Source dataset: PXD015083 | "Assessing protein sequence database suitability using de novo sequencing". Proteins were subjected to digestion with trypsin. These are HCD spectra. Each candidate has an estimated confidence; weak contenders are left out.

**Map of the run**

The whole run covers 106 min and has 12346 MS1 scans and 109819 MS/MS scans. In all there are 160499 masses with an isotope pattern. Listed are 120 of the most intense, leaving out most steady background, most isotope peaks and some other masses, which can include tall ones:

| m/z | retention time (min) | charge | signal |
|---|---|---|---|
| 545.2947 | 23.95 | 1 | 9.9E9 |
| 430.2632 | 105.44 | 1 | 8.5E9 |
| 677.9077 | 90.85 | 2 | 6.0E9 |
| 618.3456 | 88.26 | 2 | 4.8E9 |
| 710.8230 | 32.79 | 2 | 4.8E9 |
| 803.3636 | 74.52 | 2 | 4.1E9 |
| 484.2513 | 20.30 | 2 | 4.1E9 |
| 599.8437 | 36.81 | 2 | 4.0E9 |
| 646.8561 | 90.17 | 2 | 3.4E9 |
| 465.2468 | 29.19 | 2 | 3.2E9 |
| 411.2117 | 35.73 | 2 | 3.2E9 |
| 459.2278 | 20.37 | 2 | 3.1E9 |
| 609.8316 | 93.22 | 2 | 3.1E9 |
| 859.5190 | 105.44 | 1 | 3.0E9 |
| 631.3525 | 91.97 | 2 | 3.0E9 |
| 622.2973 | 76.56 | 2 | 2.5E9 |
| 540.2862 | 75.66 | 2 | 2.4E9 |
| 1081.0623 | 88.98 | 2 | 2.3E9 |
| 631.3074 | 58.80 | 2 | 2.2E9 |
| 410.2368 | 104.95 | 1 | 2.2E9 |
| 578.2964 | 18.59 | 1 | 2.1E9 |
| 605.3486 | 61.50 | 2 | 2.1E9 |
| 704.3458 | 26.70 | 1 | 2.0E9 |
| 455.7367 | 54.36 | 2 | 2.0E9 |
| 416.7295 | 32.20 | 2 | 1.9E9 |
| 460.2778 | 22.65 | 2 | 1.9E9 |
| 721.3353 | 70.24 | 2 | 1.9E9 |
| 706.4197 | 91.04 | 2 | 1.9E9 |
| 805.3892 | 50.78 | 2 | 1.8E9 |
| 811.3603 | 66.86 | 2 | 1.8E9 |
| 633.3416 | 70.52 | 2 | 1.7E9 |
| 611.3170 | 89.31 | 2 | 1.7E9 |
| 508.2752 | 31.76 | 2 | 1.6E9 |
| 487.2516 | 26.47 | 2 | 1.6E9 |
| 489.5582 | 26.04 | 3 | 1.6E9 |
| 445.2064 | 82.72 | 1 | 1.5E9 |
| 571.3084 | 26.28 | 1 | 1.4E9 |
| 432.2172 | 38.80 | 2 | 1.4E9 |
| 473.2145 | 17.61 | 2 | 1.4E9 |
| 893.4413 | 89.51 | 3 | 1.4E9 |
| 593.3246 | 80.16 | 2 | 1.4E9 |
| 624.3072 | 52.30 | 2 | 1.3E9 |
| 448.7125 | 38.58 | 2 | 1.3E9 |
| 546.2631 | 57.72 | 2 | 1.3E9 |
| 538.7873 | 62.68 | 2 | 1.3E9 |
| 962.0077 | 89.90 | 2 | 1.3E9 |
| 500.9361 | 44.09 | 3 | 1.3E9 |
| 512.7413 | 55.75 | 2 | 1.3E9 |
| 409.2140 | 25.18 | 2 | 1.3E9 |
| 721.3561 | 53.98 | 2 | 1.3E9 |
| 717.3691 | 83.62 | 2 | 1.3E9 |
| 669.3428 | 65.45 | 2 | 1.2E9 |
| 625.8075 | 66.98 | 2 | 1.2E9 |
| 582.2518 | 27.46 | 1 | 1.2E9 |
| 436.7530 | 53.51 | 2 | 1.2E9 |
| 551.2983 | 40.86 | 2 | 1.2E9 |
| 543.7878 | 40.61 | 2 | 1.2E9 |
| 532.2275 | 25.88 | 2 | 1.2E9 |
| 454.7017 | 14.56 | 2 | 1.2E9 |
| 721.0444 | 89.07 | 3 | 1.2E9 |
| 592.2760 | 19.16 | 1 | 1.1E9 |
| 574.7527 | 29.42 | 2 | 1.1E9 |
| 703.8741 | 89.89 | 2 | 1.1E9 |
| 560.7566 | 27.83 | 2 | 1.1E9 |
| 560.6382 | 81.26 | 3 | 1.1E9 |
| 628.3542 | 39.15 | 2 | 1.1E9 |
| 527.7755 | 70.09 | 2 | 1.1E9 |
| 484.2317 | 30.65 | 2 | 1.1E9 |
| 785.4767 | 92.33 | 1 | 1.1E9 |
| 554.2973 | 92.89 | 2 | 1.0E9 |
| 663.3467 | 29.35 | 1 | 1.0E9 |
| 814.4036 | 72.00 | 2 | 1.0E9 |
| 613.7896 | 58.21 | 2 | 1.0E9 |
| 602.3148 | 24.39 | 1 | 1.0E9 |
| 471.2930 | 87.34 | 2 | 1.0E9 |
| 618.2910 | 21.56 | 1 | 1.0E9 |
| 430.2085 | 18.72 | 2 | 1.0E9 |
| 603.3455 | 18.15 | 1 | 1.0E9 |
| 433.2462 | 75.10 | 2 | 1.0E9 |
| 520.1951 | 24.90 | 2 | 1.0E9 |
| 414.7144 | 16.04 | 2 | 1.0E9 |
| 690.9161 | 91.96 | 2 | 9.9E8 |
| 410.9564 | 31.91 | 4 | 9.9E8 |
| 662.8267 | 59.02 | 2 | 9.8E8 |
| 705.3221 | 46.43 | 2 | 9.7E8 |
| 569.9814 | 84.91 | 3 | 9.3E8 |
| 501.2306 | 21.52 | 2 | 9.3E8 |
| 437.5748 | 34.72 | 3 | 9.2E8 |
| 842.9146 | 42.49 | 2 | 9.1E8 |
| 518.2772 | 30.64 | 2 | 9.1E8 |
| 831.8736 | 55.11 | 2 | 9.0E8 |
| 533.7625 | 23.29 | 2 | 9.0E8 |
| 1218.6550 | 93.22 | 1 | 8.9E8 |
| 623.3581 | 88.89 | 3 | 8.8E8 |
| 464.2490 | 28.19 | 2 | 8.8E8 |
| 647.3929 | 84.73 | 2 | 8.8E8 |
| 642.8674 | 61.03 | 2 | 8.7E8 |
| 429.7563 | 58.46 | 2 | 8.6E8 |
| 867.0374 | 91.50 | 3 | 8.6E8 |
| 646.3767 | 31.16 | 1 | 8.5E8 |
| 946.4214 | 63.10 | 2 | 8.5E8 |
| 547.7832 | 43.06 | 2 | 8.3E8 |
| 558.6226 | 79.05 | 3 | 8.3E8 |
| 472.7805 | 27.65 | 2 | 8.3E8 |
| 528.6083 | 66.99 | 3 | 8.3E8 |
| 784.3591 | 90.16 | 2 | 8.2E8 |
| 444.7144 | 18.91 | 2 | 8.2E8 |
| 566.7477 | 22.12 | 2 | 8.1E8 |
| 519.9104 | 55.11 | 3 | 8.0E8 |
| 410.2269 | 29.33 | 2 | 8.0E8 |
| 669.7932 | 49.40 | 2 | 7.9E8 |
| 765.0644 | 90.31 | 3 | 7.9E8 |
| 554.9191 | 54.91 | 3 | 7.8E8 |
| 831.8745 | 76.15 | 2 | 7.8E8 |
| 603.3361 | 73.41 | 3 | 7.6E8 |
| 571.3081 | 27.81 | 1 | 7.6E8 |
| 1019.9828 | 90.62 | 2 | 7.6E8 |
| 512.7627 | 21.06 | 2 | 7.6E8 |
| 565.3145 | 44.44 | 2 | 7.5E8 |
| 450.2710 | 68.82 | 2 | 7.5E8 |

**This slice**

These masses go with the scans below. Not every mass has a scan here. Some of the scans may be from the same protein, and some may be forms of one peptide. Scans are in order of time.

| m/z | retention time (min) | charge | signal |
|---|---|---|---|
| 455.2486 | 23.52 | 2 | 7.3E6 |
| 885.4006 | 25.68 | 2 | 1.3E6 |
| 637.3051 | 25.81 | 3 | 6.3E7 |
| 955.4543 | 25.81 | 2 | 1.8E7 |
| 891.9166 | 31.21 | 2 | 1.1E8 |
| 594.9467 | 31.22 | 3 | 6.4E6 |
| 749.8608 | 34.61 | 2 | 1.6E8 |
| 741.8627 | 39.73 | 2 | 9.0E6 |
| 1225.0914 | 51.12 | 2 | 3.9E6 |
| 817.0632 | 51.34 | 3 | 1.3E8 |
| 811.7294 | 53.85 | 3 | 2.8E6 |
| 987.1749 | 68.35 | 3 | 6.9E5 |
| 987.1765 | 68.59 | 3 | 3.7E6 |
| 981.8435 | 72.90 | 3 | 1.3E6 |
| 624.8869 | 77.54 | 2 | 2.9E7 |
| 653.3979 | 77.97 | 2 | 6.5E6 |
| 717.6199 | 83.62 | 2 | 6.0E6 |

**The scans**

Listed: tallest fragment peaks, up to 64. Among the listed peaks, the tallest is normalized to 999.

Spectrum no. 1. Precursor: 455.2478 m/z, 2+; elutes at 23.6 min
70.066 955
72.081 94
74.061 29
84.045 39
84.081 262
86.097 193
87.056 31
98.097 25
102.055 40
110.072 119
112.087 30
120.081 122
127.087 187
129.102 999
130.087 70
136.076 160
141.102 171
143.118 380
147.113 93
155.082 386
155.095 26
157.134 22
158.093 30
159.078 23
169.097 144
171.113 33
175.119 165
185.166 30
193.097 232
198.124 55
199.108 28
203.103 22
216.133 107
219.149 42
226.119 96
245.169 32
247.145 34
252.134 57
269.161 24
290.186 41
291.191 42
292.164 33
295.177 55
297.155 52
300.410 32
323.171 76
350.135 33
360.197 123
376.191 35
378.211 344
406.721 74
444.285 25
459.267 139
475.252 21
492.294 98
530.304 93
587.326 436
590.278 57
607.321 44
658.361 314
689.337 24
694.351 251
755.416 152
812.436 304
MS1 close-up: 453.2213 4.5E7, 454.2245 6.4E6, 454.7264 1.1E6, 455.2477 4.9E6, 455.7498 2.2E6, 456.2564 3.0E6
Fragment matches: 175.119 is y1, 360.197 is y3, 459.267 is y4, 530.304 is y5, 587.326 is y6, 658.361 is y7, 755.416 is y8, 378.211 is y8++, 812.436 is y9, 406.721 is y9++, 155.082 is b2, 252.134 is b3, 323.171 is b4, 607.321 is b8, 158.093 is y1-NH3, 127.087 is a2, 295.177 is a4, 141.102 is int. PA-CO, 143.118 is int. AV-CO, 169.097 is int. PA, 171.113 is int. AV, 226.119 is int. GPA, 297.155 is int. PAGA, 70.066 is Imm-P, 72.081 is Imm-V, 84.045 is Imm-Q-NH3, 112.087 is Imm-R-NH3
Suggested sequence: PGPAGAVGQR - secure, 99%
Source protein: Col1a1 (Col1a1, D0PQG1, Leucoraja erinaceus)

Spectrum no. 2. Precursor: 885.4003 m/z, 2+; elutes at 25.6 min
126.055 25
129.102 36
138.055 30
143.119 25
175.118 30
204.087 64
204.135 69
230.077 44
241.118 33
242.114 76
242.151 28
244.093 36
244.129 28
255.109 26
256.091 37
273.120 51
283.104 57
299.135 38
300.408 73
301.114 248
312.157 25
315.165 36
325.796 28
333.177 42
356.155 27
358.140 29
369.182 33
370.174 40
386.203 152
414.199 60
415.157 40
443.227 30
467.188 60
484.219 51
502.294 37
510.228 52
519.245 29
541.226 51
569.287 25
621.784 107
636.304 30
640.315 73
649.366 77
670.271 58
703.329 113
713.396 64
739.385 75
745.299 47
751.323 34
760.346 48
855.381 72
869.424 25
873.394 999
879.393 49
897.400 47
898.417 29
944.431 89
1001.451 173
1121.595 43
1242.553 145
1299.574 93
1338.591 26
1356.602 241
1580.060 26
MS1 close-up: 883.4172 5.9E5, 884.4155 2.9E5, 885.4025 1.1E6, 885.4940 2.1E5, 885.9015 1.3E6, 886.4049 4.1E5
Fragment matches: 204.135 is y2, 333.177 is y3, 519.245 is y5, 703.329 is y7, 760.346 is y8, 873.394 is y9, 944.431 is y10, 1001.451 is y11, 1242.553 is y13, 621.784 is y13++, 1299.574 is y14, 1356.602 is y15, 244.093 is b3, 301.114 is b4, 414.199 is b5, 897.400 is b11, 129.102 is y1-H2O, 315.165 is y3-H2O, 855.381 is y9-H2O, 1338.591 is y15-H2O, 283.104 is b4-H2O, 510.228 is b7-H2O, 879.393 is b11-H2O, 273.120 is a4, 386.203 is a5, 242.114 is int. P[+15.9949]Q, 242.151 is int. AGI, 299.135 is int. GP[+15.9949]Q, 356.155 is int. GGP[+15.9949]Q, 370.174 is int. P[+15.9949]QGA, 541.226 is int. P[+15.9949]GPSGE
Suggested sequence: GDAGIGGP[+15.9949]QGAP[+15.9949]GPSGEEGK - favoured, 75%
Source protein: Col1a1 (Col1a1, D0PQG1, Leucoraja erinaceus), if the peptide is right

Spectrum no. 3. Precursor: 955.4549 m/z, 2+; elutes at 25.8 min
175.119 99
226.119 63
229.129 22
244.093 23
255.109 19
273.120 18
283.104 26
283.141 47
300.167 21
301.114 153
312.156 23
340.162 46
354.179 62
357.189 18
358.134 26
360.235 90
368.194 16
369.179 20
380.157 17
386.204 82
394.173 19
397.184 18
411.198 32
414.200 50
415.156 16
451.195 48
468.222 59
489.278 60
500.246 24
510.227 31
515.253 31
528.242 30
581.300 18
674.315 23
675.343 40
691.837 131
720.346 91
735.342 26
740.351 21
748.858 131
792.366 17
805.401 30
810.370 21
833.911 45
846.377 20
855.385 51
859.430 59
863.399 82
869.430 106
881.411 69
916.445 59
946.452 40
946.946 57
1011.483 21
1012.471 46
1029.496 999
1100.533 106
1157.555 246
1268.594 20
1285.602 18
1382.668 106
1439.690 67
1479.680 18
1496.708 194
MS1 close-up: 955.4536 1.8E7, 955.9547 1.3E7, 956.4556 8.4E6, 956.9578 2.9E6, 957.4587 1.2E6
Fragment matches: 175.119 is y1, 360.235 is y3, 489.278 is y4, 675.343 is y6, 859.430 is y8, 916.445 is y9, 1029.496 is y10, 515.253 is y10++, 1100.533 is y11, 1157.555 is y12, 1285.602 is y13, 1382.668 is y14, 691.837 is y14++, 1439.690 is y15, 720.346 is y15++, 1496.708 is y16, 748.858 is y16++, 805.401 is y17++, 833.911 is y18++, 869.430 is y19++, 244.093 is b3, 301.114 is b4, 414.200 is b5, 528.242 is b7, 810.370 is b10, 881.411 is b11, 1011.483 is y10-H2O, 1012.471 is y10-NH3, 1268.594 is y13-NH3, 1479.680 is y16-NH3, 740.351 is y16-NH3++, 283.104 is b4-H2O, 510.227 is b7-H2O, 735.342 is b9-H2O, 792.366 is b10-H2O, 863.399 is b11-H2O, 273.120 is a4, 386.204 is a5, 500.246 is a7, 946.452 is precursor-H2O++, 946.946 is precursor-NH3++, 226.119 is int. PQ, 283.141 is int. GPQ, 340.162 is int. GGPQ, 354.179 is int. PQGA
Suggested sequence: GDAGIGGPQGAP[+15.9949]GPSGEEGKR - probable, 90%
Source protein: Col1a1 (Col1a1, D0PQG1, Leucoraja erinaceus)

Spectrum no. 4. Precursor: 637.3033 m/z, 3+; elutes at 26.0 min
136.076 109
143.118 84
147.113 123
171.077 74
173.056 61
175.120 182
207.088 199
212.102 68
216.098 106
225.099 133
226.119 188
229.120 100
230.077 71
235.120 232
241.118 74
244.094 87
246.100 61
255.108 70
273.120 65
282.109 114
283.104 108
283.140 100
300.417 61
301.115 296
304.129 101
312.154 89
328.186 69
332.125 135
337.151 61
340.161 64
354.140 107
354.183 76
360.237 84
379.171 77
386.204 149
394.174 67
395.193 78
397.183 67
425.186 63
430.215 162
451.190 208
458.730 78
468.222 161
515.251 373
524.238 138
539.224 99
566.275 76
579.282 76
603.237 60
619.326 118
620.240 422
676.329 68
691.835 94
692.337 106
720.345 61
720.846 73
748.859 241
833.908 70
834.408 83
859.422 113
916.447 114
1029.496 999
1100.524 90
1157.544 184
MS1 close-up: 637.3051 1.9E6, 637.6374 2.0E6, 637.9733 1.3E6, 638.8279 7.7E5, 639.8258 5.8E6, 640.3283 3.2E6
The same neutral mass as scan 3, at another charge and at about the same time. The peaks in common include that scan's y10, y10++, y11, y12, y14++, y15++, y16++ and y18++.
Fragment matches: 175.120 is y1, 360.237 is y3, 859.422 is y8, 430.215 is y8++, 916.447 is y9, 458.730 is y9++, 1029.496 is y10, 515.251 is y10++, 1100.524 is y11, 1157.544 is y12, 579.282 is y12++, 691.835 is y14++, 720.345 is y15++, 748.859 is y16++, 833.908 is y18++, 173.056 is b2, 244.094 is b3, 301.115 is b4, 283.104 is b4-H2O, 216.098 is a3, 273.120 is a4, 171.077 is int. P[+15.9949]G, 212.102 is int. GGP, 226.119 is int. PQ, 283.140 is int. GPQ, 340.161 is int. GGPQ, 692.337 is y14++ isotope, 720.846 is y15++ isotope, 834.408 is y18++ isotope
Suggested sequence: GDAGIGGPQGAP[+15.9949]GPSGEEGKR - probable, 90%
Source protein: Col1a1 (Col1a1, D0PQG1, Leucoraja erinaceus)

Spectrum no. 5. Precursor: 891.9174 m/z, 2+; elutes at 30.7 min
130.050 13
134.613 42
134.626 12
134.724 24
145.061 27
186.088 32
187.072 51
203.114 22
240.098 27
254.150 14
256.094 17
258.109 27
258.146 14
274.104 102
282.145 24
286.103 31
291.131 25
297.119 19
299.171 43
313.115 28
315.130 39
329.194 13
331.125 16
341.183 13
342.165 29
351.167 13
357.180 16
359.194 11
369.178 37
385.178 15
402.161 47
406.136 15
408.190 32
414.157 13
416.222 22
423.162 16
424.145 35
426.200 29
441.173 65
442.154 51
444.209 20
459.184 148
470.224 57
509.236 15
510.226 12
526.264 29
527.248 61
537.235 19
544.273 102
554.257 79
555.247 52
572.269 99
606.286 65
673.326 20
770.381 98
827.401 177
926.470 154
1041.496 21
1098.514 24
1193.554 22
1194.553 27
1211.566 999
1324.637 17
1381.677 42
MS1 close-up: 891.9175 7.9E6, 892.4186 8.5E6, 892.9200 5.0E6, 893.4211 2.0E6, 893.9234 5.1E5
Fragment matches: 329.194 is y3, 416.222 is y4, 673.326 is y7, 770.381 is y8, 827.401 is y9, 926.470 is y10, 1041.496 is y11, 1098.514 is y12, 1211.566 is y13, 606.286 is y13++, 1381.677 is y15, 145.061 is b2, 274.104 is b3, 402.161 is b4, 459.184 is b5, 572.269 is b6, 1193.554 is y13-H2O, 256.094 is b3-H2O, 441.173 is b5-H2O, 442.154 is b5-NH3, 554.257 is b6-H2O, 555.247 is b6-NH3, 544.273 is a6, 186.088 is int. QG, 187.072 is int. GE, 240.098 is int. EQ-H2O, 254.150 is int. VGP, 258.109 is int. EQ, 286.103 is int. P[+15.9949]GD, 297.119 is int. GEQ-H2O, 299.171 is int. QGI, 315.130 is int. GEQ, 341.183 is int. GIP[+15.9949]G, 369.178 is int. DVGP, 1194.553 is y13-H2O isotope
Suggested sequence: SGEQGIP[+15.9949]GDVGPP[+15.9949]GSSGPR - favoured, 75%
Source protein: Col1a1 (Col1a1, D0PQG1, Leucoraja erinaceus), if the peptide is right

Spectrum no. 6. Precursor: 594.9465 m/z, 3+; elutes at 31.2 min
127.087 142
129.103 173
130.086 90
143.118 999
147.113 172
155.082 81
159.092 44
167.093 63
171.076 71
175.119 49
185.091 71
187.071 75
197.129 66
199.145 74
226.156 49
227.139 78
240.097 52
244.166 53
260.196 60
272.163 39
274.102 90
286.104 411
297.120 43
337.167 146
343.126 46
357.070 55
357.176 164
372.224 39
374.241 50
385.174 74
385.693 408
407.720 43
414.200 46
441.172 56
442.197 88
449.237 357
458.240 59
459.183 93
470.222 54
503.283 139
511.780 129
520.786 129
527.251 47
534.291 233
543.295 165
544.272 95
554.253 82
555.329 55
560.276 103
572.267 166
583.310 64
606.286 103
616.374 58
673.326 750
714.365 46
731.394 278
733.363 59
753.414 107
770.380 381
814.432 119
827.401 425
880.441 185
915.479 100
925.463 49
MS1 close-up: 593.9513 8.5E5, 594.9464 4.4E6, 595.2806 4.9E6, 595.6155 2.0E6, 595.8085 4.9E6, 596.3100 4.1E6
Fragment matches: 175.119 is y1, 560.276 is y6, 673.326 is y7, 337.167 is y7++, 770.380 is y8, 385.693 is y8++, 827.401 is y9, 414.200 is y9++, 606.286 is y13++, 274.102 is b3, 459.183 is b5, 572.267 is b6, 441.172 is b5-H2O, 554.253 is b6-H2O, 544.272 is a6, 286.104 is int. P[+15.9949]GD, 385.174 is int. P[+15.9949]GDV
Suggested sequence: SGEQGIP[+15.9949]GDVGPP[+15.9949]GSSGPR - outside chance, 35%
Source protein: Col1a1 (Col1a1, D0PQG1, Leucoraja erinaceus), if the peptide is right

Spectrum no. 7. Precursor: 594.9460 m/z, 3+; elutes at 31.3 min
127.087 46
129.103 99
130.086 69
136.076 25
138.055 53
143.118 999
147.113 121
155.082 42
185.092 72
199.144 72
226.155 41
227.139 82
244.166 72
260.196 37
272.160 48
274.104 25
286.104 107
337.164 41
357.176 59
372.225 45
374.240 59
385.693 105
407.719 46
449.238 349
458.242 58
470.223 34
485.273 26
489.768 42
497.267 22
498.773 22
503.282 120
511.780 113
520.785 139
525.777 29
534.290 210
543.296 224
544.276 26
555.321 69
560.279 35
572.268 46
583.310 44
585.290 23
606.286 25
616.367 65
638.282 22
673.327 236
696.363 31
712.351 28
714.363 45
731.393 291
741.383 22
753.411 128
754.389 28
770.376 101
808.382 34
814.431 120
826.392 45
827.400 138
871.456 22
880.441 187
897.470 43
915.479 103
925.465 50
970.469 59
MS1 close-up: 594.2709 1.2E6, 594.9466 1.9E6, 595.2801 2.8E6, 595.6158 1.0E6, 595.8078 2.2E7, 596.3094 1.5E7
Fragment matches: 560.279 is y6, 673.327 is y7, 337.164 is y7++, 770.376 is y8, 385.693 is y8++, 827.400 is y9, 606.286 is y13++, 274.104 is b3, 572.268 is b6, 544.276 is a6
Suggested sequence: SGEQGIP[+15.9949]GDVGPP[+15.9949]GSSGPR - outside chance, 35%
Source protein: Col1a1 (Col1a1, D0PQG1, Leucoraja erinaceus), if the peptide is right

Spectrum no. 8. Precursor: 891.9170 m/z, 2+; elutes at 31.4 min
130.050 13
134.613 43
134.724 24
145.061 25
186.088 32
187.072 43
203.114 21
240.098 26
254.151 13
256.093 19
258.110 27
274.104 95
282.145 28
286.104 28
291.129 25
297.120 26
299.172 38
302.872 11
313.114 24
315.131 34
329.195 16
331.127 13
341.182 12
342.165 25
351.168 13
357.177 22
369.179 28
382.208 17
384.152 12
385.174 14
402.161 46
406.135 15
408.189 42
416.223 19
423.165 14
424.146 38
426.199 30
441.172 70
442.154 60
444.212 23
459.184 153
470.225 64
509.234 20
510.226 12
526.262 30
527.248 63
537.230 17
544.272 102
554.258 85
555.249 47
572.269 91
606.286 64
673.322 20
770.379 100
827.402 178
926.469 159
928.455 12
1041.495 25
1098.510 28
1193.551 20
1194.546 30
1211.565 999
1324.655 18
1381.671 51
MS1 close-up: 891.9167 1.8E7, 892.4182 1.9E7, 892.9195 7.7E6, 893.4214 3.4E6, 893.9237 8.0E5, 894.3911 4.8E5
Fragment matches: 329.195 is y3, 416.223 is y4, 673.322 is y7, 770.379 is y8, 827.402 is y9, 926.469 is y10, 1041.495 is y11, 1098.510 is y12, 1211.565 is y13, 606.286 is y13++, 1324.655 is y14, 1381.671 is y15, 145.061 is b2, 274.104 is b3, 402.161 is b4, 459.184 is b5, 572.269 is b6, 1193.551 is y13-H2O, 1194.546 is y13-NH3, 256.093 is b3-H2O, 384.152 is b4-H2O, 441.172 is b5-H2O, 442.154 is b5-NH3, 554.258 is b6-H2O, 544.272 is a6, 186.088 is int. QG, 187.072 is int. GE, 240.098 is int. EQ-H2O, 254.151 is int. VGP, 258.110 is int. EQ, 286.104 is int. P[+15.9949]GD, 297.120 is int. GEQ-H2O, 299.172 is int. QGI, 315.131 is int. GEQ, 341.182 is int. GIP[+15.9949]G, 369.179 is int. DVGP, 385.174 is int. P[+15.9949]GDV
Suggested sequence: SGEQGIP[+15.9949]GDVGPP[+15.9949]GSSGPR - favoured, 75%
Source protein: Col1a1 (Col1a1, D0PQG1, Leucoraja erinaceus), if the peptide is right

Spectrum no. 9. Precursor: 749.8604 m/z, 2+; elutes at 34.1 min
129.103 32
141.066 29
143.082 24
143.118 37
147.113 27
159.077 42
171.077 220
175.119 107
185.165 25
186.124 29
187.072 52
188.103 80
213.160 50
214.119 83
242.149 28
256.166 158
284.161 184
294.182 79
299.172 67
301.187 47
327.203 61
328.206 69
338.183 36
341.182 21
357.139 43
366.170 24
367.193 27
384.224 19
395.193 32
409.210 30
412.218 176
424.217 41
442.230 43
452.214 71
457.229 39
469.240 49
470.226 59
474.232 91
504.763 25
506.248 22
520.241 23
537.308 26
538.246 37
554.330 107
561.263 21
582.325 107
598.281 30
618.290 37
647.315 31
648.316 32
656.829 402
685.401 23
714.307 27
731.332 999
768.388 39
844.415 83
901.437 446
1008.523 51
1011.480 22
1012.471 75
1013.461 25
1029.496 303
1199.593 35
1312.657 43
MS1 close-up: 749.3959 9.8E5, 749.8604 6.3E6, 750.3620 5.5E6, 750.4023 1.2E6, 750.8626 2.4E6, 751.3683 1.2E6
Fragment matches: 175.119 is y1, 474.232 is y4, 561.263 is y5, 618.290 is y6, 731.332 is y7, 366.170 is y7++, 844.415 is y8, 901.437 is y9, 1029.496 is y10, 1199.593 is y12, 1312.657 is y13, 656.829 is y13++, 187.072 is b2, 357.139 is b4, 470.226 is b5, 598.281 is b6, 768.388 is b8, 714.307 is y7-NH3, 1011.480 is y10-H2O, 1012.471 is y10-NH3, 506.248 is y10-H2O++, 648.316 is y13-NH3++, 452.214 is b5-H2O, 159.077 is a2, 442.230 is a5, 143.082 is int. P[+15.9949]G-CO, 171.077 is int. P[+15.9949]G, 242.149 is int. IQ, 284.161 is int. P[+15.9949]GI, 299.172 is int. GIQ, 341.182 is int. GLP[+15.9949]G, 412.218 is int. P[+15.9949]GIQ, 469.240 is int. P[+15.9949]GIQG, 582.325 is int. P[+15.9949]GIQGL
Suggested sequence: GEP[+15.9949]GIQGLP[+15.9949]GSP[+15.9949]GER - favoured, 75%
Source protein: Col1a1 (Col1a1, D0PQG1, Leucoraja erinaceus), if the peptide is right

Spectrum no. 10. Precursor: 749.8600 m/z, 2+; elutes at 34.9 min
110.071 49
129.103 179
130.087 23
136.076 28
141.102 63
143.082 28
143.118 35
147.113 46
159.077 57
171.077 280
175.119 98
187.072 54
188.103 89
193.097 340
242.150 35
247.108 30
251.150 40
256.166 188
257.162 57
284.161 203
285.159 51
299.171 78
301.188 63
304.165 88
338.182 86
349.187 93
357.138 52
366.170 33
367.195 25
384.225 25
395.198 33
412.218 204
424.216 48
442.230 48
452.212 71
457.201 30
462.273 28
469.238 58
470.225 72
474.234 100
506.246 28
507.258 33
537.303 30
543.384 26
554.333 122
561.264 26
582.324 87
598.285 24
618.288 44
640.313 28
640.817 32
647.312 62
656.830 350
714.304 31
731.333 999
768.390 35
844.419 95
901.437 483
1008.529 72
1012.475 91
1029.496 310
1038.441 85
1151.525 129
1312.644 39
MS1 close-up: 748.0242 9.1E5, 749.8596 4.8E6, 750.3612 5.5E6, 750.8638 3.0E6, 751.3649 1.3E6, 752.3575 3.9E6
Fragment matches: 175.119 is y1, 304.165 is y2, 474.234 is y4, 561.264 is y5, 618.288 is y6, 731.333 is y7, 366.170 is y7++, 844.419 is y8, 901.437 is y9, 1029.496 is y10, 1312.644 is y13, 656.830 is y13++, 187.072 is b2, 357.138 is b4, 470.225 is b5, 598.285 is b6, 768.390 is b8, 457.201 is y4-NH3, 714.304 is y7-NH3, 1012.475 is y10-NH3, 506.246 is y10-H2O++, 452.212 is b5-H2O, 159.077 is a2, 442.230 is a5, 143.082 is int. P[+15.9949]G-CO, 171.077 is int. P[+15.9949]G, 242.150 is int. IQ, 284.161 is int. P[+15.9949]GI, 299.171 is int. GIQ, 412.218 is int. P[+15.9949]GIQ, 469.238 is int. P[+15.9949]GIQG, 582.324 is int. P[+15.9949]GIQGL
Suggested sequence: GEP[+15.9949]GIQGLP[+15.9949]GSP[+15.9949]GER - favoured, 75%
Source protein: Col1a1 (Col1a1, D0PQG1, Leucoraja erinaceus), if the peptide is right

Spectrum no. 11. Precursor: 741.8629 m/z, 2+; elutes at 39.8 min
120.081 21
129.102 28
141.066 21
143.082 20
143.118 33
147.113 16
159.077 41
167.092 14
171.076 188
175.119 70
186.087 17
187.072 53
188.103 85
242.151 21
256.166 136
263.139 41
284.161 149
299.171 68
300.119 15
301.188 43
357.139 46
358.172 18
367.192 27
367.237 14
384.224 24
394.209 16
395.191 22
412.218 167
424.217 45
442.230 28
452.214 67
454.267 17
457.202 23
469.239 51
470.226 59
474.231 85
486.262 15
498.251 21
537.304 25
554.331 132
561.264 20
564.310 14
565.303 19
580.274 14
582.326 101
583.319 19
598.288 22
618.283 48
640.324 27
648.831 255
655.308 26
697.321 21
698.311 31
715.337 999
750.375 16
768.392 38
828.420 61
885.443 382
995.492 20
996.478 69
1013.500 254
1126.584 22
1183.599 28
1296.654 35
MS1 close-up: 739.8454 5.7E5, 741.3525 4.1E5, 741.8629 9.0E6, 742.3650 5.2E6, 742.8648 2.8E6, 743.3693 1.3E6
Fragment matches: 175.119 is y1, 474.231 is y4, 561.264 is y5, 618.283 is y6, 715.337 is y7, 358.172 is y7++, 828.420 is y8, 885.443 is y9, 1013.500 is y10, 1126.584 is y11, 1183.599 is y12, 1296.654 is y13, 648.831 is y13++, 187.072 is b2, 300.119 is b3, 357.139 is b4, 470.226 is b5, 598.288 is b6, 655.308 is b7, 768.392 is b8, 457.202 is y4-NH3, 697.321 is y7-H2O, 698.311 is y7-NH3, 995.492 is y10-H2O, 996.478 is y10-NH3, 498.251 is y10-H2O++, 640.324 is y13-NH3++, 452.214 is b5-H2O, 580.274 is b6-H2O, 750.375 is b8-H2O, 159.077 is a2, 442.230 is a5, 143.082 is int. P[+15.9949]G-CO, 171.076 is int. P[+15.9949]G, 186.087 is int. QG, 242.151 is int. IQ, 284.161 is int. P[+15.9949]GI, 299.171 is int. GIQ, 412.218 is int. P[+15.9949]GIQ, 469.239 is int. P[+15.9949]GIQG, 582.326 is int. P[+15.9949]GIQGL
Suggested sequence: GEP[+15.9949]GIQGLPGSP[+15.9949]GER - favoured, 75%
Source protein: Col1a1 (Col1a1, D0PQG1, Leucoraja erinaceus), if the peptide is right

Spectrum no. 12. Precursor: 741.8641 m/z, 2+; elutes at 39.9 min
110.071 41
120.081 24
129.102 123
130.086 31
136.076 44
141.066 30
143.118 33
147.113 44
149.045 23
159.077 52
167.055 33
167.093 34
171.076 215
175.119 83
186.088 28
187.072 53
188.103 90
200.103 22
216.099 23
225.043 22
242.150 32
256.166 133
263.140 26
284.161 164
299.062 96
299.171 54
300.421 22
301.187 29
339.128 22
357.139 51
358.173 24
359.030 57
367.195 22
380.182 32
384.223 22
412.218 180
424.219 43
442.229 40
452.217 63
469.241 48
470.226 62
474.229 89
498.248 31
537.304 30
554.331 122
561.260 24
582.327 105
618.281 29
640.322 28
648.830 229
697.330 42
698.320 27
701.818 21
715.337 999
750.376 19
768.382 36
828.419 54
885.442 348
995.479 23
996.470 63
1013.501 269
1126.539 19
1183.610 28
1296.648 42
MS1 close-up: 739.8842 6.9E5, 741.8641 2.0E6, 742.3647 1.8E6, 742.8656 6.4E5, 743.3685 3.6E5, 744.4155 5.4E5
Fragment matches: 175.119 is y1, 474.229 is y4, 561.260 is y5, 618.281 is y6, 715.337 is y7, 358.173 is y7++, 828.419 is y8, 885.442 is y9, 1013.501 is y10, 1183.610 is y12, 1296.648 is y13, 648.830 is y13++, 187.072 is b2, 357.139 is b4, 470.226 is b5, 768.382 is b8, 697.330 is y7-H2O, 698.320 is y7-NH3, 995.479 is y10-H2O, 996.470 is y10-NH3, 498.248 is y10-H2O++, 640.322 is y13-NH3++, 339.128 is b4-H2O, 452.217 is b5-H2O, 750.376 is b8-H2O, 159.077 is a2, 442.229 is a5, 171.076 is int. P[+15.9949]G, 186.088 is int. QG, 242.150 is int. IQ, 284.161 is int. P[+15.9949]GI, 299.171 is int. GIQ, 412.218 is int. P[+15.9949]GIQ, 469.241 is int. P[+15.9949]GIQG, 582.327 is int. P[+15.9949]GIQGL
Suggested sequence: GEP[+15.9949]GIQGLPGSP[+15.9949]GER - favoured, 75%
Source protein: Col1a1 (Col1a1, D0PQG1, Leucoraja erinaceus), if the peptide is right

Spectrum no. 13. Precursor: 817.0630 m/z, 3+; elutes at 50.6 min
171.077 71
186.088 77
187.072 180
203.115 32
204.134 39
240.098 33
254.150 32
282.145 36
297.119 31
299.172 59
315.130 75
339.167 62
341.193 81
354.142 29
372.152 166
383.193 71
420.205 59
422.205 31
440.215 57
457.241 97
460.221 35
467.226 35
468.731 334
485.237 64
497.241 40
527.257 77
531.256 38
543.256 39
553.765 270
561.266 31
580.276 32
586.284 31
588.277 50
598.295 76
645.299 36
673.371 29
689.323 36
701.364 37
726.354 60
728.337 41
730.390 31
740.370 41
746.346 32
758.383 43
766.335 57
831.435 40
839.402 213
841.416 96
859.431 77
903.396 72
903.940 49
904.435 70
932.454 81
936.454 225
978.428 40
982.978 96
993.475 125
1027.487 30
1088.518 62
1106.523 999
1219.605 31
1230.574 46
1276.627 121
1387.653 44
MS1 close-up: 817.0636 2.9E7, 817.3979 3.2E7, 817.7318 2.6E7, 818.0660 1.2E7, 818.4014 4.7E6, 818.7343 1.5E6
Fragment matches: 204.134 is y2, 341.193 is y3, 527.257 is y5, 598.295 is y6, 726.354 is y8, 839.402 is y9, 420.205 is y9++, 936.454 is y10, 468.731 is y10++, 993.475 is y11, 497.241 is y11++, 1106.523 is y12, 553.765 is y12++, 1219.605 is y13, 1276.627 is y14, 903.940 is y19++, 932.454 is y20++, 982.978 is y21++, 187.072 is b2, 315.130 is b3, 372.152 is b4, 485.237 is b5, 586.284 is b6, 1230.574 is b13, 460.221 is y10-NH3++, 1088.518 is y12-H2O, 1387.653 is y15-NH3, 297.119 is b3-H2O, 354.142 is b4-H2O, 467.226 is b5-H2O, 1027.487 is b11-H2O, 457.241 is a5, 171.077 is int. P[+15.9949]G, 186.088 is int. QG, 299.172 is int. QGI, 339.167 is int. PP[+15.9949]GA, 531.256 is int. PTGFQ, 588.277 is int. PTGFQG, 904.435 is y19++ isotope
Suggested sequence: GEQGITGPTGFQGLP[+15.9949]GPP[+15.9949]GAAGEHGK - probable, 90%
Source protein: Col1a1 (Col1a1, D0PQG1, Leucoraja erinaceus)

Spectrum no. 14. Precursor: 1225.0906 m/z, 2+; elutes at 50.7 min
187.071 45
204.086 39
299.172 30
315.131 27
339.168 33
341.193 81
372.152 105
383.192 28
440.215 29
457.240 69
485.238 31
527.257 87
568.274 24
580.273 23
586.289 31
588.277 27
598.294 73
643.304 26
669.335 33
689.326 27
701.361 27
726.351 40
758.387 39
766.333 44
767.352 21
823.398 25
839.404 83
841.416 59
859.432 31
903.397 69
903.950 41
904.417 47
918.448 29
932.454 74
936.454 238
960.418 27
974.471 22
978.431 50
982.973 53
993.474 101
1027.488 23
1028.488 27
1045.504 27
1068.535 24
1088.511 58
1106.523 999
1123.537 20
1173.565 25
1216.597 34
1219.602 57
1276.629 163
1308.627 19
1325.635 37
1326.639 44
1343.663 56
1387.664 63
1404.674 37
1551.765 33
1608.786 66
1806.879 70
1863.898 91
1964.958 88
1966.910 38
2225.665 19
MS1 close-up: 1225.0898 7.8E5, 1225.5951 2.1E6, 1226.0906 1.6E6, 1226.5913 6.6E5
The same neutral mass as scan 13, in a different charge state and at about the same time. Shared peaks include that scan's y10, y11, y12, y13, y14, y19++, y20++ and y21++.
Fragment matches: 341.193 is y3, 527.257 is y5, 598.294 is y6, 669.335 is y7, 726.351 is y8, 839.404 is y9, 936.454 is y10, 993.474 is y11, 1106.523 is y12, 1219.602 is y13, 1276.629 is y14, 1404.674 is y15, 1551.765 is y16, 1608.786 is y17, 1806.879 is y19, 903.950 is y19++, 1863.898 is y20, 932.454 is y20++, 1964.958 is y21, 982.973 is y21++, 187.071 is b2, 315.131 is b3, 372.152 is b4, 485.238 is b5, 586.289 is b6, 643.304 is b7, 841.416 is b9, 1045.504 is b11, 1173.565 is b12, 1343.663 is b14, 1123.537 is b24++, 580.273 is y6-H2O, 918.448 is y10-H2O, 1088.511 is y12-H2O, 1387.664 is y15-NH3, 974.471 is y21-NH3++, 568.274 is b6-H2O, 823.398 is b9-H2O, 1027.488 is b11-H2O, 1028.488 is b11-NH3, 1325.635 is b14-H2O, 1326.639 is b14-NH3, 457.240 is a5, 1216.597 is precursor-NH3++, 299.172 is int. QGI, 339.168 is int. PP[+15.9949]GA, 588.277 is int. PTGFQG
Suggested sequence: GEQGITGPTGFQGLP[+15.9949]GPP[+15.9949]GAAGEHGK - favoured, 75%
Source protein: Col1a1 (Col1a1, D0PQG1, Leucoraja erinaceus), if the peptide is right

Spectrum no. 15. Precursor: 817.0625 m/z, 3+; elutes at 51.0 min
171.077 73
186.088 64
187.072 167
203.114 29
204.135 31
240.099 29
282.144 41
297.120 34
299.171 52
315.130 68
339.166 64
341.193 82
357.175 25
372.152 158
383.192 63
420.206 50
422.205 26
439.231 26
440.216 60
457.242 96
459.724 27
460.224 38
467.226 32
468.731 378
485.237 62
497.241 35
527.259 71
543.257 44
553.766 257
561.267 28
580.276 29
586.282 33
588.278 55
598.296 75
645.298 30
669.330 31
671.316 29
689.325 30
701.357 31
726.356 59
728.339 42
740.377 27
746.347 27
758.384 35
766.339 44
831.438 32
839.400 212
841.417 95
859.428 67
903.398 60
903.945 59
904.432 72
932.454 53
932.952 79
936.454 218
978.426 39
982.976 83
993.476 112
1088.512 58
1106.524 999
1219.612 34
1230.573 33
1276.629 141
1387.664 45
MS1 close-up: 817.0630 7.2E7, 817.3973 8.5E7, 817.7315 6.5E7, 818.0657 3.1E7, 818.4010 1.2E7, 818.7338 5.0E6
Same precursor as scan 13 and at about the same time. The peaks in common include that scan's y11++, y12, y12++, y13, y14, y19++, y20++ and y21++.
Fragment matches: 204.135 is y2, 341.193 is y3, 527.259 is y5, 598.296 is y6, 669.330 is y7, 726.356 is y8, 839.400 is y9, 420.206 is y9++, 936.454 is y10, 468.731 is y10++, 993.476 is y11, 497.241 is y11++, 1106.524 is y12, 553.766 is y12++, 1219.612 is y13, 1276.629 is y14, 903.945 is y19++, 932.454 is y20++, 982.976 is y21++, 187.072 is b2, 315.130 is b3, 372.152 is b4, 485.237 is b5, 586.282 is b6, 1230.573 is b13, 459.724 is y10-H2O++, 1088.512 is y12-H2O, 1387.664 is y15-NH3, 297.120 is b3-H2O, 467.226 is b5-H2O, 457.242 is a5, 171.077 is int. P[+15.9949]G, 186.088 is int. QG, 299.171 is int. QGI, 339.166 is int. PP[+15.9949]GA, 357.175 is int. TGPT, 588.278 is int. PTGFQG, 932.952 is y20++ isotope
Suggested sequence: GEQGITGPTGFQGLP[+15.9949]GPP[+15.9949]GAAGEHGK - probable, 90%
Source protein: Col1a1 (Col1a1, D0PQG1, Leucoraja erinaceus)

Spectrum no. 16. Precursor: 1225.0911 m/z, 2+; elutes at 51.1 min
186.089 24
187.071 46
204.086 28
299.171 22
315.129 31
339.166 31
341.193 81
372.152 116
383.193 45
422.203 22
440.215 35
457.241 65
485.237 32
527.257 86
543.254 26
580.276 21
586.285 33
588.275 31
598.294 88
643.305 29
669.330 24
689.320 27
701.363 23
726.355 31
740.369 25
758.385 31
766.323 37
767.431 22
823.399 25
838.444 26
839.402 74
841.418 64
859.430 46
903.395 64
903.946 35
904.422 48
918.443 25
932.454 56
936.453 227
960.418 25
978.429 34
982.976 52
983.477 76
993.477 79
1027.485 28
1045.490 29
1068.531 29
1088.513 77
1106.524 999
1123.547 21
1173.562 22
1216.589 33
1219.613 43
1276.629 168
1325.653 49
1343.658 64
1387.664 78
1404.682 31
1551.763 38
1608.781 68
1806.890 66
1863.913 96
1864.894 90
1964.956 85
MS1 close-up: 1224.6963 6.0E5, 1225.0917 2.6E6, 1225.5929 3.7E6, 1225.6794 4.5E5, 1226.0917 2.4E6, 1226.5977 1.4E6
Same neutral mass as scan 13, in a different charge state and at about the same time. Shared peaks include that scan's y10, y11, y12, y13, y14, y19++, y20++ and y21++.
Fragment matches: 341.193 is y3, 527.257 is y5, 598.294 is y6, 669.330 is y7, 726.355 is y8, 839.402 is y9, 936.453 is y10, 993.477 is y11, 1106.524 is y12, 1219.613 is y13, 1276.629 is y14, 1404.682 is y15, 1551.763 is y16, 1608.781 is y17, 1806.890 is y19, 903.946 is y19++, 1863.913 is y20, 932.454 is y20++, 1964.956 is y21, 982.976 is y21++, 187.071 is b2, 315.129 is b3, 372.152 is b4, 485.237 is b5, 586.285 is b6, 643.305 is b7, 740.369 is b8, 841.418 is b9, 1045.490 is b11, 1173.562 is b12, 1343.658 is b14, 918.443 is y10-H2O, 1088.513 is y12-H2O, 1387.664 is y15-NH3, 823.399 is b9-H2O, 1027.485 is b11-H2O, 1325.653 is b14-H2O, 457.241 is a5, 1216.589 is precursor-NH3++, 186.089 is int. QG, 299.171 is int. QGI, 339.166 is int. PP[+15.9949]GA, 588.275 is int. PTGFQG, 983.477 is y21++ isotope
Suggested sequence: GEQGITGPTGFQGLP[+15.9949]GPP[+15.9949]GAAGEHGK - favoured, 75%
Source protein: Col1a1 (Col1a1, D0PQG1, Leucoraja erinaceus), if the peptide is right

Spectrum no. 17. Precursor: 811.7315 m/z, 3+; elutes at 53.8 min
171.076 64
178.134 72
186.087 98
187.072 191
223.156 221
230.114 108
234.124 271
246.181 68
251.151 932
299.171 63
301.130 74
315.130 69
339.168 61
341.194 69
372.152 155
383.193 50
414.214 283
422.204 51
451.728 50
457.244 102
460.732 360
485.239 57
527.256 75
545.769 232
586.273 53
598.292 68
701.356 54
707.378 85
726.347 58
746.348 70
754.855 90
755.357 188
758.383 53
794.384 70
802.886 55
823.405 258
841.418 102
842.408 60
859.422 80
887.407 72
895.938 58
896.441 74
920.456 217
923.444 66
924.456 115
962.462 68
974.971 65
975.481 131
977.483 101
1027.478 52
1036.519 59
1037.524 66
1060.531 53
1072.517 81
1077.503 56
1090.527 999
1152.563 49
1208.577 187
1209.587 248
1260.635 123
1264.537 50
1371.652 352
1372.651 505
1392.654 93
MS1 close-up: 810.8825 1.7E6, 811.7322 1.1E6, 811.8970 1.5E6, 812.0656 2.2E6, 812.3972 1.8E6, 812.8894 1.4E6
Relative to scan 15, this peptide measures about 15.99 Da lighter. Recurring here: scan 15's b3, b4, b5, b6, y3, y5, y6 and y8. Shifted by that mass, divided by the ion's charge: scan 15's y9 to 823.405, y10 to 920.456, y10++ to 460.732, y11 to 977.483, y12 to 1090.527.
Fragment matches: 341.194 is y3, 527.256 is y5, 598.292 is y6, 726.347 is y8, 823.405 is y9, 920.456 is y10, 460.732 is y10++, 977.483 is y11, 1090.527 is y12, 545.769 is y12++, 1260.635 is y14, 895.938 is y19++, 924.456 is y20++, 974.971 is y21++, 187.072 is b2, 315.130 is b3, 372.152 is b4, 485.239 is b5, 586.273 is b6, 841.418 is b9, 451.728 is y10-H2O++, 1072.517 is y12-H2O, 1371.652 is y15-NH3, 1027.478 is b11-H2O, 457.244 is a5, 171.076 is int. P[+15.9949]G, 186.087 is int. QG, 299.171 is int. QGI, 422.204 is int. P[+15.9949]GPPG, 896.441 is y19++ isotope, 975.481 is y21++ isotope, 1372.651 is y15-NH3 isotope
Suggested sequence: GEQGITGPTGFQGLP[+15.9949]GPPGAAGEHGK - probable, 90%
Source protein: Col1a1 (Col1a1, D0PQG1, Leucoraja erinaceus)

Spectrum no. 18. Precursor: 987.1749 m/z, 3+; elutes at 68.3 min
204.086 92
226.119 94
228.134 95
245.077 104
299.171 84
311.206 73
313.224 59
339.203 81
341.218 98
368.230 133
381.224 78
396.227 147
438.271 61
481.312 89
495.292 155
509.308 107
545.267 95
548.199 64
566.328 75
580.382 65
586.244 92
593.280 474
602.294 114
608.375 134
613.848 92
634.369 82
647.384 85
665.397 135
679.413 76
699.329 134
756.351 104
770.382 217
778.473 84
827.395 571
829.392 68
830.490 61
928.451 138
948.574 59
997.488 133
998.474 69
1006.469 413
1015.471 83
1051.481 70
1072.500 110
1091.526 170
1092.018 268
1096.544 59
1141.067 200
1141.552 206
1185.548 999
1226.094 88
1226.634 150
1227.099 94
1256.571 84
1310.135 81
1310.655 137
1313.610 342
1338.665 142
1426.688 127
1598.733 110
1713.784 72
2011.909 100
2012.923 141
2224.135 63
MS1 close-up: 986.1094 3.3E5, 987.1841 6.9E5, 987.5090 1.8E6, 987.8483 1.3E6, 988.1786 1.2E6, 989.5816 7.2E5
Fragment matches: 545.267 is y5, 602.294 is y6, 770.382 is y8, 827.395 is y9, 928.451 is y10, 1015.471 is y11, 1072.500 is y12, 1185.548 is y13, 593.280 is y13++, 1256.571 is y14, 1313.610 is y15, 1426.688 is y16, 1598.733 is y18, 1713.784 is y19, 2011.909 is y22, 1006.469 is y22++, 1091.526 is y24++, 1141.067 is y25++, 1226.094 is y27++, 1310.135 is y29++, 1338.665 is y30++, 341.218 is b4, 438.271 is b5, 509.308 is b6, 566.328 is b7, 679.413 is b8, 778.473 is b9, 948.574 is b11, 997.488 is y11-H2O, 998.474 is y11-NH3, 313.224 is a4, 481.312 is a6, 226.119 is int. GPA, 299.171 is int. P[+15.9949]GK, 339.203 is int. IGPA, 495.292 is int. PAGLVG, 586.244 is int. P[+15.9949]GKDGD, 2012.923 is y22 isotope
Suggested sequence: GIIGPAGLVGLP[+15.9949]GKDGDIGAP[+15.9949]GSTGPAGPSGER - favoured, 70%
Source protein: Col1a1 (Col1a1, D0PQG1, Leucoraja erinaceus), if the peptide is right

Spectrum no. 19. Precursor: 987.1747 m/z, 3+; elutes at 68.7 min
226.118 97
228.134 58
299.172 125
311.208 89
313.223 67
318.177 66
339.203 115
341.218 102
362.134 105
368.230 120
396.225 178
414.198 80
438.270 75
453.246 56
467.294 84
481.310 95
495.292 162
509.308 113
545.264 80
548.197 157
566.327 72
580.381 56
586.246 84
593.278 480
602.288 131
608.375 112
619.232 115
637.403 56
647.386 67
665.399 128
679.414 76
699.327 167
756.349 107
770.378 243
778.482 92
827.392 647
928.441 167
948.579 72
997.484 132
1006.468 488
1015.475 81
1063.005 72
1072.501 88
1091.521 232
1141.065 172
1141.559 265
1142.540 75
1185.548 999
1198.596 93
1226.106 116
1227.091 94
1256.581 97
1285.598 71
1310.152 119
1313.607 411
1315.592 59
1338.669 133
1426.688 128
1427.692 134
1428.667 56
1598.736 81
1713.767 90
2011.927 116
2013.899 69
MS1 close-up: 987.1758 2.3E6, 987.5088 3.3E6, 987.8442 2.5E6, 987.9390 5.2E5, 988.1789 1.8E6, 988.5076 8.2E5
Fragment matches: 545.264 is y5, 602.288 is y6, 770.378 is y8, 827.392 is y9, 928.441 is y10, 1015.475 is y11, 1072.501 is y12, 1185.548 is y13, 593.278 is y13++, 1256.581 is y14, 1313.607 is y15, 1426.688 is y16, 1598.736 is y18, 1713.767 is y19, 2011.927 is y22, 1006.468 is y22++, 1063.005 is y23++, 1091.521 is y24++, 1141.065 is y25++, 1226.106 is y27++, 1310.152 is y29++, 1338.669 is y30++, 341.218 is b4, 438.270 is b5, 509.308 is b6, 566.327 is b7, 679.414 is b8, 778.482 is b9, 948.579 is b11, 313.223 is a4, 481.310 is a6, 226.118 is int. GPA, 299.172 is int. P[+15.9949]GK, 339.203 is int. IGPA, 414.198 is int. P[+15.9949]GKD, 495.292 is int. PAGLVG, 586.246 is int. P[+15.9949]GKDGD, 1141.559 is y25++ isotope, 1427.692 is y16 isotope
Suggested sequence: GIIGPAGLVGLP[+15.9949]GKDGDIGAP[+15.9949]GSTGPAGPSGER - favoured, 75%
Source protein: Col1a1 (Col1a1, D0PQG1, Leucoraja erinaceus), if the peptide is right

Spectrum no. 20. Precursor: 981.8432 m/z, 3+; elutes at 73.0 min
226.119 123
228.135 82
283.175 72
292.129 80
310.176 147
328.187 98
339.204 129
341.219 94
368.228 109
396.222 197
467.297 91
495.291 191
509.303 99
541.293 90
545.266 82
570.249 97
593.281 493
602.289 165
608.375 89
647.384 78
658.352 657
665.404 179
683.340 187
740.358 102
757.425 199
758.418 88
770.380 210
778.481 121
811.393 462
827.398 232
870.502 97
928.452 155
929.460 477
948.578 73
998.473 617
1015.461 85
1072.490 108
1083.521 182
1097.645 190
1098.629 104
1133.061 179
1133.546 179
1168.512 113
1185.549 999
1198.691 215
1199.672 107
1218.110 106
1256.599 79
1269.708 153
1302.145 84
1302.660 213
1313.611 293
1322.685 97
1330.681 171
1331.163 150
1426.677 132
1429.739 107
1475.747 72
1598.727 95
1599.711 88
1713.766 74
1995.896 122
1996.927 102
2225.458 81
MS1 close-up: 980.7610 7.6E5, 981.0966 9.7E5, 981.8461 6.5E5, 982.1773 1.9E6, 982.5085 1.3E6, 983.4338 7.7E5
Fragment matches: 545.266 is y5, 602.289 is y6, 770.380 is y8, 827.398 is y9, 928.452 is y10, 1015.461 is y11, 1072.490 is y12, 1185.549 is y13, 593.281 is y13++, 1256.599 is y14, 1313.611 is y15, 1426.677 is y16, 1598.727 is y18, 1713.766 is y19, 998.473 is y22++, 1083.521 is y24++, 1133.061 is y25++, 1218.110 is y27++, 1302.145 is y29++, 1330.681 is y30++, 341.219 is b4, 509.303 is b6, 778.481 is b9, 948.578 is b11, 1168.512 is y13-NH3, 226.119 is int. GPA, 283.175 is int. PGK, 339.204 is int. IGPA, 495.291 is int. PAGLVG, 570.249 is int. PGKDGD
Suggested sequence: GIIGPAGLVGLPGKDGDIGAP[+15.9949]GSTGPAGPSGER - probable, 90%
Source protein: Col1a1 (Col1a1, D0PQG1, Leucoraja erinaceus)

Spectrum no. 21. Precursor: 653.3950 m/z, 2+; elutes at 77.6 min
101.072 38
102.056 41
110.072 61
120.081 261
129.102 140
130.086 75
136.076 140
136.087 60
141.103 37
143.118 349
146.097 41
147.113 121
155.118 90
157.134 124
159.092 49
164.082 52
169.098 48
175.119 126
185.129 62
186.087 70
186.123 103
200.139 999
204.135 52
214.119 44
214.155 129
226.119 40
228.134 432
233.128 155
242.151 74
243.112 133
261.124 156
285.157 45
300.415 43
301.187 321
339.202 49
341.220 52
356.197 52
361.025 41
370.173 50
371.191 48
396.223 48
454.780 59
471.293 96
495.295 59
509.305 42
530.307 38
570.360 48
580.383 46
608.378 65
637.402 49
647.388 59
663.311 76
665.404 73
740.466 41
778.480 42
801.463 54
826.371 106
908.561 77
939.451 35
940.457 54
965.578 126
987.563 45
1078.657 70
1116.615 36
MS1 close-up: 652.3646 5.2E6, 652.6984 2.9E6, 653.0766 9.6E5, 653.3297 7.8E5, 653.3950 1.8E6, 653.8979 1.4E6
Fragment matches: 147.113 is y1, 204.135 is y2, 301.187 is y3, 471.293 is y5, 570.360 is y6, 740.466 is y8, 908.561 is y10, 454.780 is y10++, 965.578 is y11, 1078.657 is y12, 228.134 is b2, 341.220 is b3, 495.295 is b5, 129.102 is y1-H2O, 130.086 is y1-NH3, 186.123 is y2-H2O, 200.139 is a2, 141.103 is int. PA-CO, 169.098 is int. PA, 226.119 is int. GPA, 242.151 is int. AGL, 339.202 is int. IGPA
Suggested sequence: [+57.0215]-GIIGPAGLVGLPGK - favoured, 70%
Source protein: Col1a1 (Col1a1, D0PQG1, Leucoraja erinaceus), if the peptide is right

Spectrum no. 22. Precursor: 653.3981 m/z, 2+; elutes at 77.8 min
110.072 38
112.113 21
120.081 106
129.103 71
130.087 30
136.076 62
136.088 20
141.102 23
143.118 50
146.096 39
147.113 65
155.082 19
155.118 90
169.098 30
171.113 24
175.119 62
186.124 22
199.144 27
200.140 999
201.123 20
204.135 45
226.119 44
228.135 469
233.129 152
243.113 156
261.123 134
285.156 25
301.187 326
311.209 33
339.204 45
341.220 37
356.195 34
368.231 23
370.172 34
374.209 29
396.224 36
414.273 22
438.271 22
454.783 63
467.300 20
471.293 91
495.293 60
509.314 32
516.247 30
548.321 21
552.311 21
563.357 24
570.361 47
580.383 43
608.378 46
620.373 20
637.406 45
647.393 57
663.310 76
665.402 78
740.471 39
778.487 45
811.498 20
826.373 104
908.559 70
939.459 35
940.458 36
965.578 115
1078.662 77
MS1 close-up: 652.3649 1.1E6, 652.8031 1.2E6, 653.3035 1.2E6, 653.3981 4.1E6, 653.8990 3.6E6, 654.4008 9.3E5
Fragment matches: 147.113 is y1, 204.135 is y2, 301.187 is y3, 414.273 is y4, 471.293 is y5, 570.361 is y6, 740.471 is y8, 811.498 is y9, 908.559 is y10, 454.783 is y10++, 965.578 is y11, 1078.662 is y12, 228.135 is b2, 341.220 is b3, 495.293 is b5, 129.103 is y1-H2O, 130.087 is y1-NH3, 186.124 is y2-H2O, 548.321 is b6-H2O, 200.140 is a2, 467.300 is a5, 141.102 is int. PA-CO, 143.118 is int. IG-CO, 155.082 is int. GP, 169.098 is int. PA, 171.113 is int. IG, 226.119 is int. GPA, 339.204 is int. IGPA, 438.271 is int. PAGLV
Suggested sequence: [+57.0215]-GIIGPAGLVGLPGK - favoured, 70%
Source protein: Col1a1 (Col1a1, D0PQG1, Leucoraja erinaceus), if the peptide is right

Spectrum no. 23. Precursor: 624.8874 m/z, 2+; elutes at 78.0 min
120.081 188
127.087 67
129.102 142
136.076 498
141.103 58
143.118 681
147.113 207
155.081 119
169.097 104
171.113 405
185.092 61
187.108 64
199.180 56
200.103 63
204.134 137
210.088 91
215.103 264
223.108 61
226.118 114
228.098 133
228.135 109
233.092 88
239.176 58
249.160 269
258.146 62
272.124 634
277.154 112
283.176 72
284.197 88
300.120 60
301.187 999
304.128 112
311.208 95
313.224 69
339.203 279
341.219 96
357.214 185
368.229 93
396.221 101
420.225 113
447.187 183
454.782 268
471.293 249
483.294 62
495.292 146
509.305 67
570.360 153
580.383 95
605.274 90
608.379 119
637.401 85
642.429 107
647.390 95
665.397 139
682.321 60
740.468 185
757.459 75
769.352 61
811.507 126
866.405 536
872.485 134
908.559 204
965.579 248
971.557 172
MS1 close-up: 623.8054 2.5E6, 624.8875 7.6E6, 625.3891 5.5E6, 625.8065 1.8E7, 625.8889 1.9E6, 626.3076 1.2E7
Compared with scan 20, this peptide measures about 1694.75 Da lighter. Recurring here: that scan's b4 and b6. Moved by the same mass, divided by the ion's charge: that scan's y29++ to 454.782 (y10++ here).
Fragment matches: 147.113 is y1, 204.134 is y2, 301.187 is y3, 471.293 is y5, 570.360 is y6, 740.468 is y8, 811.507 is y9, 908.559 is y10, 454.782 is y10++, 965.579 is y11, 483.294 is y11++, 171.113 is b2, 284.197 is b3, 341.219 is b4, 509.305 is b6, 129.102 is y1-H2O, 187.108 is y2-NH3, 283.176 is y3-H2O, 143.118 is a2, 313.224 is a4, 226.118 is int. GPA, 339.203 is int. IGPA, 495.292 is int. PAGLVG
Suggested sequence: GIIGPAGLVGLPGK - secure, 99%
Source protein: Col1a1 (Col1a1, D0PQG1, Leucoraja erinaceus)

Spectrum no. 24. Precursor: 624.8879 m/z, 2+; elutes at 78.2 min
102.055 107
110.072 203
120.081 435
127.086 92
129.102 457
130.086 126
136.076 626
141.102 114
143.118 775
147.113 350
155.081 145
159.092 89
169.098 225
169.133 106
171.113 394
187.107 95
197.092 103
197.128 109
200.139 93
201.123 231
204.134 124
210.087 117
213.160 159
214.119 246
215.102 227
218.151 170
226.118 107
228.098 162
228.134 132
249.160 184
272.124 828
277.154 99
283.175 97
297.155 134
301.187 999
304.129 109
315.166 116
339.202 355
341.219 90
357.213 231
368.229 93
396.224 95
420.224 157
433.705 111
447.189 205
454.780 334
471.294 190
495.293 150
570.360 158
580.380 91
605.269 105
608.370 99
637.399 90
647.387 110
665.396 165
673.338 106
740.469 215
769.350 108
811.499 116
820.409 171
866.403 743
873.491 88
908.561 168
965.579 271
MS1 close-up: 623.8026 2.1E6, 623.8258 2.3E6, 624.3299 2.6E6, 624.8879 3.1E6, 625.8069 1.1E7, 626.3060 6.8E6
Same precursor as scan 23 and at about the same time. Shared peaks include that scan's y3, y5, y6, y8, y9, y10, y10++ and y11.
Fragment matches: 147.113 is y1, 204.134 is y2, 301.187 is y3, 471.294 is y5, 570.360 is y6, 740.469 is y8, 811.499 is y9, 908.561 is y10, 454.780 is y10++, 965.579 is y11, 171.113 is b2, 341.219 is b4, 129.102 is y1-H2O, 130.086 is y1-NH3, 187.107 is y2-NH3, 283.175 is y3-H2O, 143.118 is a2, 226.118 is int. GPA, 339.202 is int. IGPA, 495.293 is int. PAGLVG
Suggested sequence: GIIGPAGLVGLPGK - secure, 99%
Source protein: Col1a1 (Col1a1, D0PQG1, Leucoraja erinaceus)

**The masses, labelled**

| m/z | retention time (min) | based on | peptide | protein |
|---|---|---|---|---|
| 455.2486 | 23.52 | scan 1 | PGPAGAVGQR | Col1a1 |
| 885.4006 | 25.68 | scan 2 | GDAGIGGP[+15.9949]QGAP[+15.9949]GPSGEEGK (uncertain) | Col1a1, if the peptide is right |
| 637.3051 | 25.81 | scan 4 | GDAGIGGPQGAP[+15.9949]GPSGEEGKR | Col1a1 |
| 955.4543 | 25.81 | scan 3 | GDAGIGGPQGAP[+15.9949]GPSGEEGKR | Col1a1 |
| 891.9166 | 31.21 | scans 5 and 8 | SGEQGIP[+15.9949]GDVGPP[+15.9949]GSSGPR (uncertain) | Col1a1, if the peptide is right |
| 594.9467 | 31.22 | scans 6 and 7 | SGEQGIP[+15.9949]GDVGPP[+15.9949]GSSGPR (only a guess) | Col1a1, if the peptide is right |
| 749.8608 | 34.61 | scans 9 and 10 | GEP[+15.9949]GIQGLP[+15.9949]GSP[+15.9949]GER (uncertain) | Col1a1, if the peptide is right |
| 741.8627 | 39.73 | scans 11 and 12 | GEP[+15.9949]GIQGLPGSP[+15.9949]GER (uncertain) | Col1a1, if the peptide is right |
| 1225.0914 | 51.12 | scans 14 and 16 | GEQGITGPTGFQGLP[+15.9949]GPP[+15.9949]GAAGEHGK (uncertain) | Col1a1, if the peptide is right |
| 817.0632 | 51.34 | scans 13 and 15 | GEQGITGPTGFQGLP[+15.9949]GPP[+15.9949]GAAGEHGK | Col1a1 |
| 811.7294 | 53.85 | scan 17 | GEQGITGPTGFQGLP[+15.9949]GPPGAAGEHGK | Col1a1 |
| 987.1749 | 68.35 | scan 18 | GIIGPAGLVGLP[+15.9949]GKDGDIGAP[+15.9949]GSTGPAGPSGER (uncertain) | Col1a1, if the peptide is right |
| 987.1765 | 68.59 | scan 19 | GIIGPAGLVGLP[+15.9949]GKDGDIGAP[+15.9949]GSTGPAGPSGER (uncertain) | Col1a1, if the peptide is right |
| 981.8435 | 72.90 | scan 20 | GIIGPAGLVGLPGKDGDIGAP[+15.9949]GSTGPAGPSGER | Col1a1 |
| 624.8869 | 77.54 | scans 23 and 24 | GIIGPAGLVGLPGK | Col1a1 |
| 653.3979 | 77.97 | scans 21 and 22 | [+57.0215]-GIIGPAGLVGLPGK (uncertain) | Col1a1, if the peptide is right |
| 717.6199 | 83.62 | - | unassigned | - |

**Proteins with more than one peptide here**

- Scans 1, 3, 4, 13, 15, 17, 20, 23 and 24: 5 peptides of Col1a1 (Col1a1, D0PQG1, Leucoraja erinaceus). These scans cover residues 381-401, 497-506 and 531-589 of its 664 residues. Scans 2, 5, 6, 7, 8, 9, 10, 11, 12, 14, 16, 18, 19, 21 and 22 may belong here too.